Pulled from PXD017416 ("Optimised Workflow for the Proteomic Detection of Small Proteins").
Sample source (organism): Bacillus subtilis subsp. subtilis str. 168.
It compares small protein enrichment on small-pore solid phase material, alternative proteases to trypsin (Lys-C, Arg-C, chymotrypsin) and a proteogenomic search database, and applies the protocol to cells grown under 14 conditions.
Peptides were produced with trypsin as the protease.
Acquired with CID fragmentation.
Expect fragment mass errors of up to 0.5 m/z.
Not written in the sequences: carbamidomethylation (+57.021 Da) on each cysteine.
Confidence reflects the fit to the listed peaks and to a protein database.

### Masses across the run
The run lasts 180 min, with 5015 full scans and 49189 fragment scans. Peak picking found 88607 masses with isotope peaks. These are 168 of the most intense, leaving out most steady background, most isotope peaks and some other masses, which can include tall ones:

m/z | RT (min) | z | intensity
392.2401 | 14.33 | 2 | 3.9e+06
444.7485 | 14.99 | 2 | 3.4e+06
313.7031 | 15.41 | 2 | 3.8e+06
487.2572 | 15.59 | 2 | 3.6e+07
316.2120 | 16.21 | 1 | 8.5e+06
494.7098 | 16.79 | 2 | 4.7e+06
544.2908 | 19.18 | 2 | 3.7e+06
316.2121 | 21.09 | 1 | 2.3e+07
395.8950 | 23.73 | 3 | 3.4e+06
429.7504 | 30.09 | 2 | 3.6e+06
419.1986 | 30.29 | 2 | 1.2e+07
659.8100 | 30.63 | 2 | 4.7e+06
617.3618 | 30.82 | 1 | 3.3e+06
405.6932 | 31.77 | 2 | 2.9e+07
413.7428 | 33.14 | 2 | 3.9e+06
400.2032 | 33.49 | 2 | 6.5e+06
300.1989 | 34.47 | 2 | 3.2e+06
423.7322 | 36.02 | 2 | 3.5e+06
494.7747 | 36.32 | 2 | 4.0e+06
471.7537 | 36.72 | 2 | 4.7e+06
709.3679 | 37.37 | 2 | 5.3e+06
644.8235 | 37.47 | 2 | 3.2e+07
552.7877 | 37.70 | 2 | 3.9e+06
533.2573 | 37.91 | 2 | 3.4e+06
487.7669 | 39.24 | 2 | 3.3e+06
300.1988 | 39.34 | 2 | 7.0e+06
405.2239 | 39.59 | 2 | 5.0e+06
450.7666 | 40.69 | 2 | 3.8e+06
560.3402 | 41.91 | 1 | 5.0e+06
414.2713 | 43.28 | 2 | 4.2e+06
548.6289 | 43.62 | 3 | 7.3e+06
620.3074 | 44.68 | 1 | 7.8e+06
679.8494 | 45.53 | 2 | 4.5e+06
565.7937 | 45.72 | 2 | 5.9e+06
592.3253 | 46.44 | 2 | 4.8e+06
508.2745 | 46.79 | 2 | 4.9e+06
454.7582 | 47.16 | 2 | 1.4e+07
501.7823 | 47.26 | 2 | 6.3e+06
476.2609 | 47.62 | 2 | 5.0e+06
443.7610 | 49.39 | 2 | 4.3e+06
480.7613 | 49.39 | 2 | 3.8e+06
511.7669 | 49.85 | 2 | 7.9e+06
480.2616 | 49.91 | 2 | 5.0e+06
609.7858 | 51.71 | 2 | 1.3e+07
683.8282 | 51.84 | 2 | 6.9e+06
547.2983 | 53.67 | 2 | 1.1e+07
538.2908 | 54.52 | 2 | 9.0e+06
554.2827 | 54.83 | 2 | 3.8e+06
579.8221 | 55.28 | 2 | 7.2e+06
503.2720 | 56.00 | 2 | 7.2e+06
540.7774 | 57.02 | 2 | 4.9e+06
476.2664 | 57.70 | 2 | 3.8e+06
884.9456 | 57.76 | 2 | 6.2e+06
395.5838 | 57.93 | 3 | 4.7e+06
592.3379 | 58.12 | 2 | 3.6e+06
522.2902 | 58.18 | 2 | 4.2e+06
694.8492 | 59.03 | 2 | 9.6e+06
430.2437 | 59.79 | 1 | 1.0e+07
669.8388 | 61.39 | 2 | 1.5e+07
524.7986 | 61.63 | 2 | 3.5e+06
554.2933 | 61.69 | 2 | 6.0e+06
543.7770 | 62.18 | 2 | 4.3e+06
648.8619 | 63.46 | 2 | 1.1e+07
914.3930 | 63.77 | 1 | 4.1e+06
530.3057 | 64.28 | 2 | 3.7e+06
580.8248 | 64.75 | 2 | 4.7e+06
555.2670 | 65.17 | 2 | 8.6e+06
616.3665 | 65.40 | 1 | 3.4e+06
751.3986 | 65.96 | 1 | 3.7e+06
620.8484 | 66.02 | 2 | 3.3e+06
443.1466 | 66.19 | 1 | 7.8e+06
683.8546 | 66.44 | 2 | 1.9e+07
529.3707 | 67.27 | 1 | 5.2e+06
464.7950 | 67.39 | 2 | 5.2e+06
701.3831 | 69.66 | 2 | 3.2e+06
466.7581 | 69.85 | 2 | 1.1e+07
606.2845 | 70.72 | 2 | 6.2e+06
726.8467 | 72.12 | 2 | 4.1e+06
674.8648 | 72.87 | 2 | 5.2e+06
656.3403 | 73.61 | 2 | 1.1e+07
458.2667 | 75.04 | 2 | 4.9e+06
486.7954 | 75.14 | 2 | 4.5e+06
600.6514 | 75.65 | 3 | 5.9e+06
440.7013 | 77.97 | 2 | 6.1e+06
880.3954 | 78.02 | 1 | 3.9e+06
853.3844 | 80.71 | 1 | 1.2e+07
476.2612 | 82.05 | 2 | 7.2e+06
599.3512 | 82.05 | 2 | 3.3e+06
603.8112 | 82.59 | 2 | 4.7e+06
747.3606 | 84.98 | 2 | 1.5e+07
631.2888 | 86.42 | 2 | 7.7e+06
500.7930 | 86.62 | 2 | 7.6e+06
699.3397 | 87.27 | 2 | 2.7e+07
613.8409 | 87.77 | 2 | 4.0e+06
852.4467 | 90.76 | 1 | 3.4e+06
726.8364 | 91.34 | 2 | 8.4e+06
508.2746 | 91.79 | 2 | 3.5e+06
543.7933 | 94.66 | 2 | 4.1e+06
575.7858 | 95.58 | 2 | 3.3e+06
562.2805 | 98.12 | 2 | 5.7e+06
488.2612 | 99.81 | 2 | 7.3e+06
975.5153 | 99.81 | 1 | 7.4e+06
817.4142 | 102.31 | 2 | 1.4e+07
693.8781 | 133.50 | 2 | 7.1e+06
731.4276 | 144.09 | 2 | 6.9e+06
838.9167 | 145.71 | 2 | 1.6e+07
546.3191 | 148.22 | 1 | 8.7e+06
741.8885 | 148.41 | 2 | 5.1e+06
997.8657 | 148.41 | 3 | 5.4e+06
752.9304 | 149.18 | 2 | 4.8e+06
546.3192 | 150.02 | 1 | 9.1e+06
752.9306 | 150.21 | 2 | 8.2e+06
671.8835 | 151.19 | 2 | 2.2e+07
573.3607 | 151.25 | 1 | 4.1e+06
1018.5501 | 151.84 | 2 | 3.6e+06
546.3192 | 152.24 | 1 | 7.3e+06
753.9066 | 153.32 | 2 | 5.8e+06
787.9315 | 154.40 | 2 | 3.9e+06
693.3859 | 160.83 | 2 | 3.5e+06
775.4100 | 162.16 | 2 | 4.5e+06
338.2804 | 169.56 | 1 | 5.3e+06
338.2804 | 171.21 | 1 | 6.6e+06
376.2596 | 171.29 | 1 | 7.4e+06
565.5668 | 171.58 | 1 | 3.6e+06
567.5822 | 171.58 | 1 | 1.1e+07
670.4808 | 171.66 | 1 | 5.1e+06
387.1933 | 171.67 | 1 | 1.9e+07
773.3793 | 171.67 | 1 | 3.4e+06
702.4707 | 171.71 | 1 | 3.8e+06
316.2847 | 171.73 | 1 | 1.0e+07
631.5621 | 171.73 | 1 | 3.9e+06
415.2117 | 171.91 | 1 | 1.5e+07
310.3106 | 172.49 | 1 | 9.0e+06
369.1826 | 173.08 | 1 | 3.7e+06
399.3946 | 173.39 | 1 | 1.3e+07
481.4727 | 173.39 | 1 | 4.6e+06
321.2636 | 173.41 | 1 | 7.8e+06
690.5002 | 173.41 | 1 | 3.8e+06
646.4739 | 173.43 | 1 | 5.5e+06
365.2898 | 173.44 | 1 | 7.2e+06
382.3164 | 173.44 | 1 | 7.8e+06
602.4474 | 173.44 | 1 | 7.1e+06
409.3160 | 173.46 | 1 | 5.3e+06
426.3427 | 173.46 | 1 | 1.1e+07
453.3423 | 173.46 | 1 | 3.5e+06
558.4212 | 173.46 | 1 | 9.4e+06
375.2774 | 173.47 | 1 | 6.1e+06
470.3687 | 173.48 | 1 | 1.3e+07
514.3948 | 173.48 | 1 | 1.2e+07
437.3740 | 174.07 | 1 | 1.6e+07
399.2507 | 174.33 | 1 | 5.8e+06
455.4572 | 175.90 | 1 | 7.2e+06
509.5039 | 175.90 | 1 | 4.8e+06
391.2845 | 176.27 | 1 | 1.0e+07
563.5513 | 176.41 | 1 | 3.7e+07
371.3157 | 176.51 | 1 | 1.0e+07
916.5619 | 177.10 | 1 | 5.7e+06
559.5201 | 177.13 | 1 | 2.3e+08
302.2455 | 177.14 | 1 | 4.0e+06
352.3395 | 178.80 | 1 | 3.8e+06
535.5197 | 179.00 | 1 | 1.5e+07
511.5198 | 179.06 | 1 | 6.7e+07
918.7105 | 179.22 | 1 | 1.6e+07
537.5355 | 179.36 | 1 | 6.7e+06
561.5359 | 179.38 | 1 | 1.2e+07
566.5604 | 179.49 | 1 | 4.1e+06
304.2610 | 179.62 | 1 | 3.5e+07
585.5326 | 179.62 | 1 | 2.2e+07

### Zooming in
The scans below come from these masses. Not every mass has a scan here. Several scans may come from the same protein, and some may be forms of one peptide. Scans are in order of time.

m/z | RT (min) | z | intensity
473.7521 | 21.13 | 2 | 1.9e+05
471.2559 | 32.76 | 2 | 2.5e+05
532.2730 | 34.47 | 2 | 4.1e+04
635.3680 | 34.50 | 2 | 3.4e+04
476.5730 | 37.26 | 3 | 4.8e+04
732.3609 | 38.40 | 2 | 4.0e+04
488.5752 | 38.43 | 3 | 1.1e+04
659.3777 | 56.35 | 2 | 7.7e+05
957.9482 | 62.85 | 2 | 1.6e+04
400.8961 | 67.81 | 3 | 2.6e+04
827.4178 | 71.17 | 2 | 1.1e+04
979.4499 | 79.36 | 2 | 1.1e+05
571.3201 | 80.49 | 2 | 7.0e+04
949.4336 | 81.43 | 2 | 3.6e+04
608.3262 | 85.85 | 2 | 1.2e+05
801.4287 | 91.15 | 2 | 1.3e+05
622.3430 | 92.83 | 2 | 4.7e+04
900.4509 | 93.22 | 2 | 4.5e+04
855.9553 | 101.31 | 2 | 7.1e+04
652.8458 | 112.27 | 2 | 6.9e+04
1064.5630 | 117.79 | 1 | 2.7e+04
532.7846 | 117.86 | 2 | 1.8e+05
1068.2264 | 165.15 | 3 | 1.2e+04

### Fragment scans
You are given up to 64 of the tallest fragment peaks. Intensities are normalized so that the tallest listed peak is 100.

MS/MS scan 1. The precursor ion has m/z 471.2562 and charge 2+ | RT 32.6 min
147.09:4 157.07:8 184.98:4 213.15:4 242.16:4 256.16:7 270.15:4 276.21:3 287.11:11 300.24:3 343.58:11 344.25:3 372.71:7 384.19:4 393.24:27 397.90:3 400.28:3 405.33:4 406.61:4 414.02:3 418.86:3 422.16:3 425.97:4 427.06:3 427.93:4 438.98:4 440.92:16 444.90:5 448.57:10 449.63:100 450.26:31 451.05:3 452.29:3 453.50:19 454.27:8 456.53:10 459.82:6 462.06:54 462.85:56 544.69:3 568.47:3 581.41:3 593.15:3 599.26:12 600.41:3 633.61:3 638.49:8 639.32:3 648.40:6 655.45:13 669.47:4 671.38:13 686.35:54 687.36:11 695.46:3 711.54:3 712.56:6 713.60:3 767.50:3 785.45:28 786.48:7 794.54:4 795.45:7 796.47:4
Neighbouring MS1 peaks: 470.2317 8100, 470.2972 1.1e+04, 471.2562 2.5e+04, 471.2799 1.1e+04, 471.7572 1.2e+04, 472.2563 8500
Matched peaks:
mz,ion
147.09,y1 +K
276.21,y2 +E
599.26,y5 +HSV
686.35,y6 +S
343.58,y6++
785.45,y7 +V
393.24,y7++
157.07,b1 +[+43.0058]-I
256.16,b2 +V
795.45,b7
648.40,b6-H2O
452.29,a4
600.41,y5 isotope
687.36,y6 isotope
786.48,y7 isotope
796.47,b7 isotope
Top candidate: [+43.0058]-IVSHSVEK
Confidence: fairly high, 85%

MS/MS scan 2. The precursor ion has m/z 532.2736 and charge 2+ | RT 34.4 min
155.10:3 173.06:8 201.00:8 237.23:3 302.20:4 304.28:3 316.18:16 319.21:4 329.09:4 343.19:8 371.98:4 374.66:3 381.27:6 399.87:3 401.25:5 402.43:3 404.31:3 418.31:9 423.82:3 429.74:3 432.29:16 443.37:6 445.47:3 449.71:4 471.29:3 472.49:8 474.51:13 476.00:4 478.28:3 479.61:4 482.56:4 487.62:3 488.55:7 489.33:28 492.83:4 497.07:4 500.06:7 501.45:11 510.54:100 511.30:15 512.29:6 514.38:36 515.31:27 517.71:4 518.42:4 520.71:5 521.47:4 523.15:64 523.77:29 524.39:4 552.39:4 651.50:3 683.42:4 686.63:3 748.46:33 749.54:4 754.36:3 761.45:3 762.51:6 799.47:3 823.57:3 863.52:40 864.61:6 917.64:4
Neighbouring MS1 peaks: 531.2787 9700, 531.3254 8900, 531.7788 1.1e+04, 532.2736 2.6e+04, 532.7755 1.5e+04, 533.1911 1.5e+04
Matched peaks:
mz,ion
381.27,y3 +AYK
552.39,y4 +K[+43.0058]
651.50,y5 +V
748.46,y6 +P
863.52,y7 +D
432.29,y7++
201.00,b2 +AE
316.18,b3 +D
512.29,b5 +PV
683.42,b6 +K[+43.0058]
754.36,b7 +A
173.06,a2
523.15,prec-H2O++
749.54,y6 isotope
864.61,y7 isotope
Top candidate: AEDPVK[+43.0058]AYK
Confidence: fairly high, 90%

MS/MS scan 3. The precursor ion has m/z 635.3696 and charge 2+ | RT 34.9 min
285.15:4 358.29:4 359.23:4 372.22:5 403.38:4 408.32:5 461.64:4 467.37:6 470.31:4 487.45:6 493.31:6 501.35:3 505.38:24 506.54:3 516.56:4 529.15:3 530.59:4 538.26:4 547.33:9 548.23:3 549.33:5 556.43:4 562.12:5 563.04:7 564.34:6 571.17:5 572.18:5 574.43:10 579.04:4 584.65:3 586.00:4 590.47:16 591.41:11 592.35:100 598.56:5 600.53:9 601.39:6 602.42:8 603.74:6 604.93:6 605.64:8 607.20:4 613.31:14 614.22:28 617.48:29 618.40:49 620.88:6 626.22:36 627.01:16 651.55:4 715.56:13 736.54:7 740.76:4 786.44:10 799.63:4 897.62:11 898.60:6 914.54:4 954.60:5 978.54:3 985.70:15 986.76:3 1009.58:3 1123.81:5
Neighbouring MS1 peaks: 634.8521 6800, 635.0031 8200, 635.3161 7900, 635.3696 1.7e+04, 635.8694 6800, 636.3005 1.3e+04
Matched peaks:
mz,ion
403.38,y4
602.42,y6 +QA
715.56,y7 +I
786.44,y8 +A
914.54,y9 +Q
985.70,y10 +A
285.15,b2 +[+43.0058]-KL
1123.81,b11
897.62,y9-NH3
467.37,b4-NH3
538.26,b5-NH3
651.55,b6-NH3
978.54,b9-NH3
626.22,prec-H2O++
898.60,y9-NH3 isotope
986.76,y10 isotope
Top candidate: [+43.0058]-KLAQAIQAQGAK
Confidence: low, 60%
Other contenders: K[+43.0058]LAQAIQAQGAK (very low, 20%)
Positional isomers that this scan does not fully resolve.

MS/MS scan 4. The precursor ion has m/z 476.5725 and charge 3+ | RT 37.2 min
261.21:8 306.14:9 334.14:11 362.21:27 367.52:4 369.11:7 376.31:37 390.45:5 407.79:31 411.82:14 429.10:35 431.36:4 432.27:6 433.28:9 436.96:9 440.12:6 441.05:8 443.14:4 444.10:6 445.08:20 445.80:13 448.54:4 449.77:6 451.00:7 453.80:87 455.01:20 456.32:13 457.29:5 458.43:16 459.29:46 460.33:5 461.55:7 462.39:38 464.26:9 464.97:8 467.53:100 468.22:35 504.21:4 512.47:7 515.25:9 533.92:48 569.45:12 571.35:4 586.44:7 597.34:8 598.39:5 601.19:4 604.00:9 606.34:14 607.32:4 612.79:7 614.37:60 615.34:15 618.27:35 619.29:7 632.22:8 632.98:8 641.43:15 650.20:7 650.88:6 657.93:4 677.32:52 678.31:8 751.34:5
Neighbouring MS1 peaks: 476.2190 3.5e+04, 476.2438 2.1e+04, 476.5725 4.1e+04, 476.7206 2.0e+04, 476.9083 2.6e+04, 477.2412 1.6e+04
Matched peaks:
mz,ion
362.21,y4
606.34,y6 +ED
677.32,y7 +A
407.79,y8++ +H
515.25,b4
614.37,b5 +V
751.34,b6 +H
376.31,b6++
411.82,b7++ +A
533.92,b9++ +ED
569.45,b10++ +A
641.43,b12++ +SG
597.34,b5-NH3
604.00,b11-H2O++
607.32,y6 isotope
615.34,b5 isotope
678.31,y7 isotope
Top candidate: [+43.0058]-RMIAVHAEDASGK
Confidence: medium, 70%

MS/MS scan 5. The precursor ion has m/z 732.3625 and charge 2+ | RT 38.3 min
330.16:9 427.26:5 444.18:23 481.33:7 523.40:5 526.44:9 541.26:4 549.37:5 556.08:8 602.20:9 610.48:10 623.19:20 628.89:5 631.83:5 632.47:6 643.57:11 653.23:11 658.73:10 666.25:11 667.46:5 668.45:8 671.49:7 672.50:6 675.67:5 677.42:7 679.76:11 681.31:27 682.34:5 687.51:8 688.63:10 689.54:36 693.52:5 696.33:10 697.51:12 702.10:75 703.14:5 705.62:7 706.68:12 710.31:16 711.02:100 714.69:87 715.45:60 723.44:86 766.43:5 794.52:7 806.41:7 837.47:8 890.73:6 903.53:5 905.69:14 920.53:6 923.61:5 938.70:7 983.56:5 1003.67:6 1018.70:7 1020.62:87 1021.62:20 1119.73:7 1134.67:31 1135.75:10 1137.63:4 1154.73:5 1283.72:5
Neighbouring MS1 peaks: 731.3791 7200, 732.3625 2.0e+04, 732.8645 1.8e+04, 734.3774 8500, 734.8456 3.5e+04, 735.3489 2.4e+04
Matched peaks:
mz,ion
481.33,y3 +K[+43.0058]YK
610.48,y4 +E
681.31,y5 +A
794.52,y6 +L
923.61,y7 +E
1020.62,y8 +P
1134.67,y9 +N
330.16,b3 +NSQ
444.18,b4 +N
541.26,b5 +P
983.56,b9
1154.73,b10 +K[+43.0058]
905.69,y7-H2O
1003.67,y8-NH3
427.26,b4-NH3
523.40,b5-H2O
653.23,b6-NH3
766.43,b7-NH3
837.47,b8-NH3
1137.63,b10-NH3
723.44,prec-H2O++
682.34,y5 isotope
1021.62,y8 isotope
1135.75,y9 isotope
Top candidate: NSQNPELAEK[+43.0058]YK
Confidence: fairly high, 90%

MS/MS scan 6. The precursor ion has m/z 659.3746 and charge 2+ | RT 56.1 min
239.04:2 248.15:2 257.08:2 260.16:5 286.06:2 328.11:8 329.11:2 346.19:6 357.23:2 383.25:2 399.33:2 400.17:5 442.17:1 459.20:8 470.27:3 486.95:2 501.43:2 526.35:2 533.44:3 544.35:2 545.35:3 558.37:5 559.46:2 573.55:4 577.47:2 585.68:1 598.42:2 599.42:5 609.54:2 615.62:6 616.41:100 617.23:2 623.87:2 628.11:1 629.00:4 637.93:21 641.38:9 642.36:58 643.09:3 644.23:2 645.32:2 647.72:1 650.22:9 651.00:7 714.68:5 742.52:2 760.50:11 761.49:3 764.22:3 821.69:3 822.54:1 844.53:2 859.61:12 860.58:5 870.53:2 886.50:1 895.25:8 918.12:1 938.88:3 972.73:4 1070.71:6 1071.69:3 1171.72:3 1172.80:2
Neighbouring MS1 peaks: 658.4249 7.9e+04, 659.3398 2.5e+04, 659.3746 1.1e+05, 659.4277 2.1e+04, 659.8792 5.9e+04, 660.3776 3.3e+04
Matched peaks:
mz,ion
248.15,y2 +TK
760.50,y7
859.61,y8 +V
972.73,y9 +I
609.54,y12++ +SSA
346.19,b4
459.20,b5 +I
558.37,b6 +V
870.53,b9 +VGR
1070.71,b11 +SI
1171.72,b12 +T
257.08,b3-H2O
328.11,b4-H2O
650.22,prec-H2O++
559.46,b6 isotope
761.49,y7 isotope
860.58,y8 isotope
1071.69,b11 isotope
1172.80,b12 isotope
Top candidate: [+43.0058]-GSSAIVVGRSITK
Confidence: fairly high, 85%

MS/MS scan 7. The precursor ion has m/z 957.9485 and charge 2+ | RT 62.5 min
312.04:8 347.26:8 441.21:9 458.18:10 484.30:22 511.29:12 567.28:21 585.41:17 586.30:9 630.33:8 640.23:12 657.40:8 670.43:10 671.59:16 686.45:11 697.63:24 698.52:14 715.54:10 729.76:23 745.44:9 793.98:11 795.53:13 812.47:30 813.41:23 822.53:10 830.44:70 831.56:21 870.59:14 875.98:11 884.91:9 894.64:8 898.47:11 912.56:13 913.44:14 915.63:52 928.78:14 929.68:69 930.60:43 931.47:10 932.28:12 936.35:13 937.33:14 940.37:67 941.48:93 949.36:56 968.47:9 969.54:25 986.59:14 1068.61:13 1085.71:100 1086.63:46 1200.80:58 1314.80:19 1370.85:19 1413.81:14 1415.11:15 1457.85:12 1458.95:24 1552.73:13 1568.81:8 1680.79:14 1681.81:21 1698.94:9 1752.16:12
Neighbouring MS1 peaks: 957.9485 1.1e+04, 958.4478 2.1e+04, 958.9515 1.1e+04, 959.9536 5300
Matched peaks:
mz,ion
347.26,y3 +EAK
484.30,y4 +H
670.43,y6 +SV
929.68,y8 +VC
1085.71,y10 +GV
1200.80,y11 +D
657.40,y12++ +L
1370.85,y13 +G
1457.85,y14 +S
729.76,y14++
793.98,y15++ +E
458.18,b4
715.54,b7 +SGL
986.59,b10 +DGV
1568.81,b15
912.56,y8-NH3
1698.94,y16-NH3
441.21,b4-NH3
585.41,b6-NH3
697.63,b7-H2O
812.47,b8-H2O
870.59,b9-NH3
968.47,b10-H2O
969.54,b10-NH3
1314.80,b13-H2O
1413.81,b14-H2O
1680.79,b16-NH3
830.44,y7 or b8
1068.61,b11-NH3 or y10-NH3
949.36,prec-H2O++
930.60,y8 isotope
1086.63,y10 isotope
Top candidate: QAEESGLDGVVCSVHEAK
Confidence: high, 99%

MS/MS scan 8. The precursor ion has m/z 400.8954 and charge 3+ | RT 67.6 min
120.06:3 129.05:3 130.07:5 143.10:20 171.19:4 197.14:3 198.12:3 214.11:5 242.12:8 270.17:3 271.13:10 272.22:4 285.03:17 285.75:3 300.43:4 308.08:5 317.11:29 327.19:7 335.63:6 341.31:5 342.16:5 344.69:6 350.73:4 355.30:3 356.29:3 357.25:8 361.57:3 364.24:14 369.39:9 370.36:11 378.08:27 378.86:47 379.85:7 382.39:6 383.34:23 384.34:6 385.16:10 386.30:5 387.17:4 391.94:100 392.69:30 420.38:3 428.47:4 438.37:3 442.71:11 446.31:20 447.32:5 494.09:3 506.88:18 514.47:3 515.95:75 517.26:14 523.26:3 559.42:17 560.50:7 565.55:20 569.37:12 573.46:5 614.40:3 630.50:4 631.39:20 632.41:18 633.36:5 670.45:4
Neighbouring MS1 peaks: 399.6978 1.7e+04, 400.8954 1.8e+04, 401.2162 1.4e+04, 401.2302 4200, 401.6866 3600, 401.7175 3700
Matched peaks:
mz,ion
446.31,y4
515.95,y8++
565.55,y9++ +V
171.19,b2 +AV
327.19,b3 +R
569.37,b5 +LE
285.03,b5++
378.08,b6++ +W
442.71,b7++ +E
506.88,y8-H2O++
369.39,b6-H2O++
143.10,a2
317.11,y3 or y5++
447.32,y4 isotope
Top candidate: AVRLEWEGIK
Confidence: high, 99%

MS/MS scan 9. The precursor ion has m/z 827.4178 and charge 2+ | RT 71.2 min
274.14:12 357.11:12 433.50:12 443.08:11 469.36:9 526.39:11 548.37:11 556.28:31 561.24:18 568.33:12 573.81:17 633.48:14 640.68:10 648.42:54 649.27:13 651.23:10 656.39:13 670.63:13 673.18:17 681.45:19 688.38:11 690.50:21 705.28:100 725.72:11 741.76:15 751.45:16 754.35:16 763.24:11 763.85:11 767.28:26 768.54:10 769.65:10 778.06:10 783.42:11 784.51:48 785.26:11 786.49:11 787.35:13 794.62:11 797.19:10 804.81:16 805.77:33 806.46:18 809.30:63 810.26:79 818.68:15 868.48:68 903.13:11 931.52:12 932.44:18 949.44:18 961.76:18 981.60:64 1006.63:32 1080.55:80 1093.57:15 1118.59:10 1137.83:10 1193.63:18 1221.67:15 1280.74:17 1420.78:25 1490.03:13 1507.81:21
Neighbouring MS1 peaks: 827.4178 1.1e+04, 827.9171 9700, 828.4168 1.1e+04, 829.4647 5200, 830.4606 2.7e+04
Matched peaks:
mz,ion
561.24,y5
648.42,y6 +S
705.28,y7 +G
868.48,y8 +Y
981.60,y9 +L
1080.55,y10 +V
1193.63,y11 +I
1280.74,y12 +S
673.18,b6
949.44,b8 +LY
1006.63,b9 +G
1093.57,b10 +S
1221.67,b11 +Q
1420.78,b13 +AQ
1507.81,b14 +S
688.38,y7-NH3
357.11,b3-NH3
443.08,b4-H2O
556.28,b5-H2O
656.39,b6-NH3
768.54,b7-H2O
931.52,b8-H2O
932.44,b8-NH3
818.68,prec-H2O++
649.27,y6 isotope
Top candidate: NMQSIVLYGSQAQSK
Confidence: high, 99%

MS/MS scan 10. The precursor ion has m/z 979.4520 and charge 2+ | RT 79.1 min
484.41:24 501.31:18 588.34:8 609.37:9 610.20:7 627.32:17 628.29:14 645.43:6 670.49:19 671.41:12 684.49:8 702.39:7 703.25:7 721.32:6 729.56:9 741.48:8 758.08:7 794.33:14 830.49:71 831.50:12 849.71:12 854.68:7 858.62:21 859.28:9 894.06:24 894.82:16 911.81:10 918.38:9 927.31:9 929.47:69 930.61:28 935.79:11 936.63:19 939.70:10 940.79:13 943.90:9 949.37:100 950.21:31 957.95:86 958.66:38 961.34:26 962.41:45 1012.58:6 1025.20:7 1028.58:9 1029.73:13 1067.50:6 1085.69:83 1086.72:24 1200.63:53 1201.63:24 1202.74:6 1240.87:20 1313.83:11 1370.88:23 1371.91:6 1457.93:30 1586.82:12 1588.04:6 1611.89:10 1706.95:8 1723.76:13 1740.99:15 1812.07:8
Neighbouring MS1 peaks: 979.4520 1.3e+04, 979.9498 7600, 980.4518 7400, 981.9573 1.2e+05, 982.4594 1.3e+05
Against scan 7, this peptide measures about 43.01 Da heavier. The peaks in common include scan 7's y6, y8, y10, y11, y13, y14, y14++ and y15++. Moved by the same mass: that scan's b4 to 501.31, b10 to 1029.73, b15 to 1611.89.
Matched peaks:
mz,ion
670.49,y6
830.49,y7 +C
929.47,y8 +V
1028.58,y9 +V
1085.69,y10 +G
1200.63,y11 +D
1313.83,y12 +L
1370.88,y13 +G
1457.93,y14 +S
729.56,y14++
1586.82,y15 +E
794.33,y15++
858.62,y16++ +E
894.06,y17++ +A
501.31,b4
588.34,b5 +S
645.43,b6 +G
1029.73,b10
1611.89,b15
1740.99,b16 +E
1812.07,b17 +A
1067.50,y10-H2O
849.71,y16-H2O++
627.32,b6-H2O
741.48,b7-NH3
1012.58,b10-NH3
1723.76,b16-NH3
484.41,y4 or b4-NH3
831.50,y7 isotope
1086.72,y10 isotope
1201.63,y11 isotope
1371.91,y13 isotope
Top candidate: [+43.0058]-QAEESGLDGVVCSVHEAK
Confidence: fairly high, 90%

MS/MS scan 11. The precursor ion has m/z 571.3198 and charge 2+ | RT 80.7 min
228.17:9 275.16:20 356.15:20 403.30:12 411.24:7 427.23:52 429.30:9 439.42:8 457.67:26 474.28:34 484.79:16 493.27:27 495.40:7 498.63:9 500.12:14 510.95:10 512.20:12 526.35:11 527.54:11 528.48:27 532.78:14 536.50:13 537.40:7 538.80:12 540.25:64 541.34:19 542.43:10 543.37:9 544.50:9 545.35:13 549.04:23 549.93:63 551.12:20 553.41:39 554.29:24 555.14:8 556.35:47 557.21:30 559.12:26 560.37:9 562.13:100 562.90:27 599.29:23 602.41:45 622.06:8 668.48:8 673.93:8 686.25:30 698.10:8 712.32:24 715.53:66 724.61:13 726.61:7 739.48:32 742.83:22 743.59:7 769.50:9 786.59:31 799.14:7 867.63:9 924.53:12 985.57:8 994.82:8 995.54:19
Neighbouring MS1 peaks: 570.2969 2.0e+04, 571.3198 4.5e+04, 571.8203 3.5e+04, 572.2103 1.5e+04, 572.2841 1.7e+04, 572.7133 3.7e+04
Matched peaks:
mz,ion
275.16,y3 +GAK
403.30,y4 +Q
474.28,y5 +A
602.41,y6 +Q
715.53,y7 +I
786.59,y8 +A
985.57,y10 +AQ
493.27,y10++
228.17,b2 +[+43.0058]-LA
356.15,b3 +Q
427.23,b4 +A
540.25,b5 +I
668.48,b6 +Q
739.48,b7 +A
867.63,b8 +Q
924.53,b9 +G
995.54,b10 +A
562.13,prec-H2O++
541.34,b5 isotope
Top candidate: [+43.0058]-LAQAIQAQGAK
Confidence: fairly high, 90%

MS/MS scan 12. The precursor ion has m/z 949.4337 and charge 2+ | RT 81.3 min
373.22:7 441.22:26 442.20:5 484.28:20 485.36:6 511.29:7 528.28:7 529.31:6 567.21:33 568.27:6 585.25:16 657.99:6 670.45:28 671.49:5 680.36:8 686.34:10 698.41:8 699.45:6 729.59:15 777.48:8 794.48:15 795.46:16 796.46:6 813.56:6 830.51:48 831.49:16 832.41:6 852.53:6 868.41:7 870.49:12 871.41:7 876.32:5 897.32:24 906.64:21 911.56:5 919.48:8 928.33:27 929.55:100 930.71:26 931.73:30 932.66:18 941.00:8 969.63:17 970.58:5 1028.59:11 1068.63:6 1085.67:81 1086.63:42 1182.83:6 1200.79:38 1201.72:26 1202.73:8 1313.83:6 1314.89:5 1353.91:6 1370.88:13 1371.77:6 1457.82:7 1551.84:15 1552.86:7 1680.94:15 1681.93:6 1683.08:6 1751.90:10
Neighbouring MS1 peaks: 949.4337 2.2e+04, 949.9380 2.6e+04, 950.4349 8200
Against scan 7, this peptide measures about 17.03 Da lighter. The peaks in common include that scan's y4, y6, y8, y10, y11, y13, y14 and y14++. Shifted by that mass: that scan's b4 to 441.22, b7 to 698.41, b10 to 969.63, b15 to 1551.84.
Matched peaks:
mz,ion
484.28,y4
670.45,y6 +SV
830.51,y7 +C
929.55,y8 +V
1028.59,y9 +V
1085.67,y10 +G
1200.79,y11 +D
1313.83,y12 +L
1370.88,y13 +G
1457.82,y14 +S
729.59,y14++
441.22,b4
528.28,b5 +S
585.25,b6 +G
698.41,b7 +L
870.49,b9 +DG
969.63,b10 +V
1551.84,b15
1680.94,b16 +E
1751.90,b17 +A
911.56,y8-H2O
1182.83,y11-H2O
511.29,b5-NH3
567.21,b6-H2O
680.36,b7-H2O
795.46,b8-H2O
852.53,b9-H2O
442.20,b4 isotope
485.36,y4 isotope
671.49,y6 isotope
831.49,y7 isotope
871.41,b9 isotope
930.71,y8 isotope
970.58,b10 isotope
1086.63,y10 isotope
1201.72,y11 isotope
1314.89,y12 isotope
1371.77,y13 isotope
1552.86,b15 isotope
1681.93,b16 isotope
Top candidate: [-17.0265]-QAEESGLDGVVCSVHEAK
Confidence: high, 99%

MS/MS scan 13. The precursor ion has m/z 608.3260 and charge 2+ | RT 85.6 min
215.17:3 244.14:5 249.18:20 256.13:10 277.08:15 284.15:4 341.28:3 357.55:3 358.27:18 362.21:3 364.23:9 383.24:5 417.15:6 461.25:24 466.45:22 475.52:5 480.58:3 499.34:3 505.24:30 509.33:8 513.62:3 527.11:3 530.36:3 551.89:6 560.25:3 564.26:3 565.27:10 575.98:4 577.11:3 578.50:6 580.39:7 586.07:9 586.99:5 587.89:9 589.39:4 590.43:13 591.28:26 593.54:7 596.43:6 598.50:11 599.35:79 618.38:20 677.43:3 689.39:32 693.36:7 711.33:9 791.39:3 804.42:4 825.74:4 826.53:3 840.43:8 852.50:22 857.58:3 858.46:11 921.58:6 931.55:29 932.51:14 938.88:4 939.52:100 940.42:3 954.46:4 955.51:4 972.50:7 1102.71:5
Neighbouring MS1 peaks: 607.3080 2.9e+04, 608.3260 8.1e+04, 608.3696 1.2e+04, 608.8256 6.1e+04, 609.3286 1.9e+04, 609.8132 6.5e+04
Matched peaks:
mz,ion
244.14,y2 +PK
358.27,y3 +N
505.24,y4 +F
618.38,y5 +L
689.39,y6 +A
852.50,y7 +Y
939.52,y8 +S
1102.71,y9 +Y
551.89,y9++
277.08,b2 +LY
364.23,b3 +S
711.33,b6 +YAL
858.46,b7 +F
972.50,b8 +N
341.28,y3-NH3
921.58,y8-H2O
461.25,y8-H2O++
509.33,b4-H2O
580.39,b5-H2O
693.36,b6-H2O
840.43,b7-H2O
954.46,b8-H2O
955.51,b8-NH3
249.18,a2
499.34,a4
599.35,prec-H2O++
940.42,y8 isotope
Top candidate: LYSYALFNPK
Confidence: high, 99%

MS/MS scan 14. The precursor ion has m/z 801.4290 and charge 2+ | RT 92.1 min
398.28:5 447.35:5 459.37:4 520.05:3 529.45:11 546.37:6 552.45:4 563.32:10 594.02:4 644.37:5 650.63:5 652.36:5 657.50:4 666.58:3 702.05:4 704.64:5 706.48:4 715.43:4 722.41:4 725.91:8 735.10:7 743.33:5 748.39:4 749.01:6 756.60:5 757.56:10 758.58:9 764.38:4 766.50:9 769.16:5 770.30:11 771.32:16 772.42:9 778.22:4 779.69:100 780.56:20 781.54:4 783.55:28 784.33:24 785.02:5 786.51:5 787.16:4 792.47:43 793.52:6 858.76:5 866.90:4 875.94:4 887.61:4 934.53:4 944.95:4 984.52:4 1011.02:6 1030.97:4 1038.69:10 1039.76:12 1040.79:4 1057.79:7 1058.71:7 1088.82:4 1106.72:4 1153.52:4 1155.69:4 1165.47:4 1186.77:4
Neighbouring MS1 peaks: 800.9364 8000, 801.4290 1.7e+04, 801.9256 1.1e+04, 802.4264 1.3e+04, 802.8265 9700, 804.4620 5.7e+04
Matched peaks: no ion series assigned
Top candidate: unassigned

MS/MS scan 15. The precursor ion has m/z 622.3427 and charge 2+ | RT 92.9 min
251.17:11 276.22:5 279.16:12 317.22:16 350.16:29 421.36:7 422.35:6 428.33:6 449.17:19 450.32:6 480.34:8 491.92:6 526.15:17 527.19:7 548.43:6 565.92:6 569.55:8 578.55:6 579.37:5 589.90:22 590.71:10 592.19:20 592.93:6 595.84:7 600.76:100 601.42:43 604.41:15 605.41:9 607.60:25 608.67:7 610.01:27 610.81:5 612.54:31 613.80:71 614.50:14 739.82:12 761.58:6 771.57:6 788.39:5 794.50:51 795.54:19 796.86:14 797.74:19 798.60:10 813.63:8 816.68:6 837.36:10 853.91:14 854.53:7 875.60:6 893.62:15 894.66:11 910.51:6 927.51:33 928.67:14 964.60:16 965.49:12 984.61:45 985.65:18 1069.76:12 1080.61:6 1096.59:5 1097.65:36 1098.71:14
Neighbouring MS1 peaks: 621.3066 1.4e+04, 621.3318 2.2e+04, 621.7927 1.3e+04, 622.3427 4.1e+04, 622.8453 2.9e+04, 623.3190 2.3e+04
Matched peaks:
mz,ion
317.22,y3 +GIK
761.58,y6 +EWE
612.54,b5
927.51,b7 +WE
984.61,b8 +G
1097.65,b9 +I
428.33,y4-H2O
910.51,b7-NH3
1080.61,b9-NH3
613.80,prec-H2O++
928.67,b7 isotope
985.65,b8 isotope
1098.71,b9 isotope
Top candidate: [+43.0058]-AVRLEWEGIK
Confidence: low, 60%

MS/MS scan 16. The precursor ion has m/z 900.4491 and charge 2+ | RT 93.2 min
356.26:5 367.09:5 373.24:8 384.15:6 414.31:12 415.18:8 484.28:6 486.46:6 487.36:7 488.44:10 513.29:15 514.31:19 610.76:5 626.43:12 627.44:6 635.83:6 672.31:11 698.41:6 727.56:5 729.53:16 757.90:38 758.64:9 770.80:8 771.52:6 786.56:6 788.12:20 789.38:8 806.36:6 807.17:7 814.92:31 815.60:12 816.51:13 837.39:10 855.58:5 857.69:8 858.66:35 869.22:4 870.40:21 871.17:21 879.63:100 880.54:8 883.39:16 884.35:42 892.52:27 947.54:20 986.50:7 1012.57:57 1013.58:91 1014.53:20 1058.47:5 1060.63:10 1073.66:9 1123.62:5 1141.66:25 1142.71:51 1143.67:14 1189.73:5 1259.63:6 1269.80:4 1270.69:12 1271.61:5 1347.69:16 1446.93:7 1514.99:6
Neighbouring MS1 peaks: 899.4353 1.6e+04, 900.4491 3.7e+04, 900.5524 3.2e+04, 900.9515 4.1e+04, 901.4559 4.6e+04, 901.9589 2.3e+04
Matched peaks:
mz,ion
488.44,y4
672.31,y6 +AI
786.56,y7 +N
1012.57,y9 +PE
1141.66,y10 +E
1269.80,y11 +K
757.90,y13++ +PF
814.92,y14++ +N
384.15,b3 +[+43.0058]-ENP
788.12,b6 +FKE
1123.62,y10-H2O
626.43,y11-H2O++
367.09,b3-NH3
513.29,b4-H2O
514.31,b4-NH3
771.52,b6-NH3
356.26,a3
986.50,a8
Top candidate: [+43.0058]-ENPFKEPENAIAIER
Confidence: medium, 80%

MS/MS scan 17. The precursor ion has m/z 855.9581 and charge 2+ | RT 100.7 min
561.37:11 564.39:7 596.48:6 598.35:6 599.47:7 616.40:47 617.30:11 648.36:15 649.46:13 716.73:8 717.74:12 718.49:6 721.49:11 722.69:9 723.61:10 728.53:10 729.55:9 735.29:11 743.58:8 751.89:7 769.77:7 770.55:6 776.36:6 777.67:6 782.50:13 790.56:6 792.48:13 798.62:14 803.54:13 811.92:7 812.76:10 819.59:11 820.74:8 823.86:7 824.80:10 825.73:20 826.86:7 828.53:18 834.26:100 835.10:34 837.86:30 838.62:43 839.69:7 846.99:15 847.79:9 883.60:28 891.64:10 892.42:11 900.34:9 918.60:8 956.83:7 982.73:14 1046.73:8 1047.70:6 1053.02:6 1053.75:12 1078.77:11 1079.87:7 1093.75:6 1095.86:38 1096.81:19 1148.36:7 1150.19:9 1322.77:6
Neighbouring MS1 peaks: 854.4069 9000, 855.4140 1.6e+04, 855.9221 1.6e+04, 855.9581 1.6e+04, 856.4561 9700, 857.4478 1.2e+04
Matched peaks:
mz,ion
616.40,y5
828.53,y7 +VL
883.60,b7
982.73,b8 +V
1095.86,b9 +L
598.35,y5-H2O
599.47,y5-NH3
1078.77,b9-NH3
846.99,prec-H2O++
617.30,y5 isotope
1079.87,b9-NH3 isotope
1096.81,b9 isotope
Top candidate: [+43.0058]-EQVRLVDVLPEENK
Confidence: very low, 30%

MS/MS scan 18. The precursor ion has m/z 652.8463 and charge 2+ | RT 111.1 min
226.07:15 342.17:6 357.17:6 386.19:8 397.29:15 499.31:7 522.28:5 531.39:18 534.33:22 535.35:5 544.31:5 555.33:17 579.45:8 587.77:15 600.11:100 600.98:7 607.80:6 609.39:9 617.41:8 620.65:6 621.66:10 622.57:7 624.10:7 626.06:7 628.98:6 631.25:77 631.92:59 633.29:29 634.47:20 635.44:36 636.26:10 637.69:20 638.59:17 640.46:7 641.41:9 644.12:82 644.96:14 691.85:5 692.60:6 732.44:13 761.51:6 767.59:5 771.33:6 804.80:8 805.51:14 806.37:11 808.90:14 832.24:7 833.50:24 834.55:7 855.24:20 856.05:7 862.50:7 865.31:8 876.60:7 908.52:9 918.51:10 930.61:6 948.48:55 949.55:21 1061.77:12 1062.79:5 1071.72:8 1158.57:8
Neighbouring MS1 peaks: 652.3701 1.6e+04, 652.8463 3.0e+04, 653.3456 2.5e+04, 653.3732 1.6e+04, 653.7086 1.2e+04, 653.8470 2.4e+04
Matched peaks:
mz,ion
397.29,y3 +YSK
534.33,y4 +H
633.29,y5 +V
732.44,y6 +V
833.50,y7 +T
948.48,y8 +D
531.39,y9++ +I
587.77,y10++ +L
357.17,b3 +[+43.0058]-SLI
771.33,b7
908.52,b8 +H
1071.72,b9 +Y
1158.57,b10 +S
930.61,y8-H2O
226.07,b2-H2O
555.33,b5-H2O
644.12,prec-H2O++
535.35,y4 isotope
834.55,y7 isotope
949.55,y8 isotope
Top candidate: [+43.0058]-SLIDTVVHYSK
Confidence: medium, 70%

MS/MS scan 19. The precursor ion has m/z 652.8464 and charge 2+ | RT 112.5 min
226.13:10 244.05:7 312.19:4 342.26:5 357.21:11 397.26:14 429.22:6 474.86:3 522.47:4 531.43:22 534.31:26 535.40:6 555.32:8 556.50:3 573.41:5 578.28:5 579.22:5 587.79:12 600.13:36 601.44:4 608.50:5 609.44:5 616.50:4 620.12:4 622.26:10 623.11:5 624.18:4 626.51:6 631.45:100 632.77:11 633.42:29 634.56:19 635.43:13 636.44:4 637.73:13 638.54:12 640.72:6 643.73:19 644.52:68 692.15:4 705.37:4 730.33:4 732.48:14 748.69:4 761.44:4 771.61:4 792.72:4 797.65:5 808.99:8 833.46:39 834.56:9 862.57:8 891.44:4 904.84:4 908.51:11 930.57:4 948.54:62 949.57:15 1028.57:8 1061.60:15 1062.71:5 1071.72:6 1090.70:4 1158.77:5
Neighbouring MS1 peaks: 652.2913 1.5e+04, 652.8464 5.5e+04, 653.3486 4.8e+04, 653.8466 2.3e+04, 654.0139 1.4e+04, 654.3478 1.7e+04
Matched peaks:
mz,ion
397.26,y3 +YSK
534.31,y4 +H
633.42,y5 +V
732.48,y6 +V
833.46,y7 +T
948.54,y8 +D
474.86,y8++
1061.60,y9 +I
531.43,y9++
587.79,y10++ +L
244.05,b2 +[+43.0058]-SL
357.21,b3 +I
573.41,b5 +DT
771.61,b7 +VV
908.51,b8 +H
1071.72,b9 +Y
930.57,y8-H2O
226.13,b2-H2O
555.32,b5-H2O
643.73,prec-H2O++
535.40,y4 isotope
556.50,b5-H2O isotope
834.56,y7 isotope
949.57,y8 isotope
1062.71,y9 isotope
Top candidate: [+43.0058]-SLIDTVVHYSK
Confidence: medium, 70%

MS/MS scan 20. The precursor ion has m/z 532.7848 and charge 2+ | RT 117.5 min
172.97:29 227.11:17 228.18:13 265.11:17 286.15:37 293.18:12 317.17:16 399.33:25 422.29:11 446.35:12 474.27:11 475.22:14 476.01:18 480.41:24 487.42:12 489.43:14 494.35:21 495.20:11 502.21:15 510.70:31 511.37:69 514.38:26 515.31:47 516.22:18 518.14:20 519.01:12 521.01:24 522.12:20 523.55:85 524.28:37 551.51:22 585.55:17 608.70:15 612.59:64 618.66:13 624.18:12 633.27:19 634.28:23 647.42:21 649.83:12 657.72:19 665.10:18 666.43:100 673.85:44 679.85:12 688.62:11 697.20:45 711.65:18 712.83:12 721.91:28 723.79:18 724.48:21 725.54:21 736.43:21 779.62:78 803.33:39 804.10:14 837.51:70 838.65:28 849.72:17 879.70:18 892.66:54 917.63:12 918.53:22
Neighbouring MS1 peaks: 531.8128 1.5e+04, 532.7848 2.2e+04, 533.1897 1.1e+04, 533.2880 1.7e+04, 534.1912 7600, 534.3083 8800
Matched peaks:
mz,ion
317.17,y3 +GLK
480.41,y4 +Y
551.51,y5 +A
666.43,y6 +D
779.62,y7 +L
892.66,y8 +L
286.15,b2 +[+43.0058]-EL
399.33,b3 +L
514.38,b4 +D
918.53,b8
523.55,prec-H2O++
Top candidate: [+43.0058]-ELLDAYGLK
Confidence: fairly high, 90%

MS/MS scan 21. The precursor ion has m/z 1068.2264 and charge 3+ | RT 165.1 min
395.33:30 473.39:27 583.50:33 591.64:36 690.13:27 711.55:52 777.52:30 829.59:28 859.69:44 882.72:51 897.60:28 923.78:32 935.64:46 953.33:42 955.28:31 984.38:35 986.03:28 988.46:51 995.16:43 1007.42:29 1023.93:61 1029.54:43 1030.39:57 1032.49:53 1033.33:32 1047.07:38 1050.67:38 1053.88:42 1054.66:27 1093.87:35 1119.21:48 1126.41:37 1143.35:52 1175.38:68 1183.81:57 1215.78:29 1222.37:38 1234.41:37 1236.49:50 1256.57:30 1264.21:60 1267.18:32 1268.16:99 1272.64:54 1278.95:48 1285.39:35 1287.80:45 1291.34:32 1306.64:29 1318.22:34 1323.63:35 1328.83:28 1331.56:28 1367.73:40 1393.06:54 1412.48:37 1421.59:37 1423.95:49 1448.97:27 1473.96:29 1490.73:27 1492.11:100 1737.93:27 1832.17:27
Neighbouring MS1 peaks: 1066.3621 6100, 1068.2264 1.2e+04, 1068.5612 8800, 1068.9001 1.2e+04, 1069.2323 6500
Matched peaks:
mz,ion
583.50,y5
711.55,y6 +Q
882.72,y7 +K[+43.0058]
1029.54,y8 +F
1287.80,y10 +EE
1093.87,y18++
1236.49,y21++ +GDL
1393.06,b13
1492.11,b14 +V
1473.96,b14-H2O
Top candidate: IADYGIVGDLFEVVPLLTEEFK[+43.0058]QLNIHS
Confidence: low, 40%

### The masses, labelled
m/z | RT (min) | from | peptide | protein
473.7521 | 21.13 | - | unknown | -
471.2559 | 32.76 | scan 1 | [+43.0058]-IVSHSVEK | defB
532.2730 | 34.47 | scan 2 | AEDPVK[+43.0058]AYK | pyrF
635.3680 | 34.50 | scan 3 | [+43.0058]-KLAQAIQAQGAK (site uncertain) | yqiG
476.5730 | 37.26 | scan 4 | [+43.0058]-RMIAVHAEDASGK (uncertain) | defB, if the peptide is right
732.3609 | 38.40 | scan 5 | NSQNPELAEK[+43.0058]YK | defB
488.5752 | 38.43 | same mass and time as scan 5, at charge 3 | NSQNPELAEK[+43.0058]YK | defB
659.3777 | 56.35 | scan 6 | [+43.0058]-GSSAIVVGRSITK | pyrF
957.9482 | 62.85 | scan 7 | QAEESGLDGVVCSVHEAK | pyrF
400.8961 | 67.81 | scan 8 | AVRLEWEGIK | pyrF
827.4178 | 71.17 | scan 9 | NMQSIVLYGSQAQSK | yaaN
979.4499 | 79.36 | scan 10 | [+43.0058]-QAEESGLDGVVCSVHEAK | pyrF
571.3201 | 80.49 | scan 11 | [+43.0058]-LAQAIQAQGAK | yqiG
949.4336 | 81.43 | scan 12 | [-17.0265]-QAEESGLDGVVCSVHEAK | pyrF
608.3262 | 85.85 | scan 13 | LYSYALFNPK | defB
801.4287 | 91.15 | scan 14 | unknown | -
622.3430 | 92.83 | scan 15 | [+43.0058]-AVRLEWEGIK (uncertain) | pyrF, if the peptide is right
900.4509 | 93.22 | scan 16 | [+43.0058]-ENPFKEPENAIAIER (uncertain) | defB, if the peptide is right
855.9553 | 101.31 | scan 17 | [+43.0058]-EQVRLVDVLPEENK (only a guess) | yaaN, if the peptide is right
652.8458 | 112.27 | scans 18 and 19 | [+43.0058]-SLIDTVVHYSK (uncertain) | pyrF, if the peptide is right
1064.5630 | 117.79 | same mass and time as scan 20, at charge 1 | [+43.0058]-ELLDAYGLK | ybeY
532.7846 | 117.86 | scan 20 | [+43.0058]-ELLDAYGLK | ybeY
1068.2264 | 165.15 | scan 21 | IADYGIVGDLFEVVPLLTEEFK[+43.0058]QLNIHS (only a guess) | etfA, if the peptide is right

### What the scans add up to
- Scans 1, 5 and 13: 3 peptides of Peptide deformylase 2 (defB, Q45495). These scans cover residues 43-54 and 84-101 of its 184 residues. Scans 4 and 16 may belong here too.
- Scans 2, 6, 7, 8, 10 and 12: 4 peptides of Orotidine 5'-phosphate decarboxylase (pyrF, P25971). These scans cover residues 150-167 and 207-238 of its 239 residues. Scans 15, 18 and 19 may belong here too.
- Scans 3 and 11: 2 peptides of Probable NADH-dependent flavin oxidoreductase YqiG (yqiG, P54524). These scans cover residues 89-100 of its 372 residues.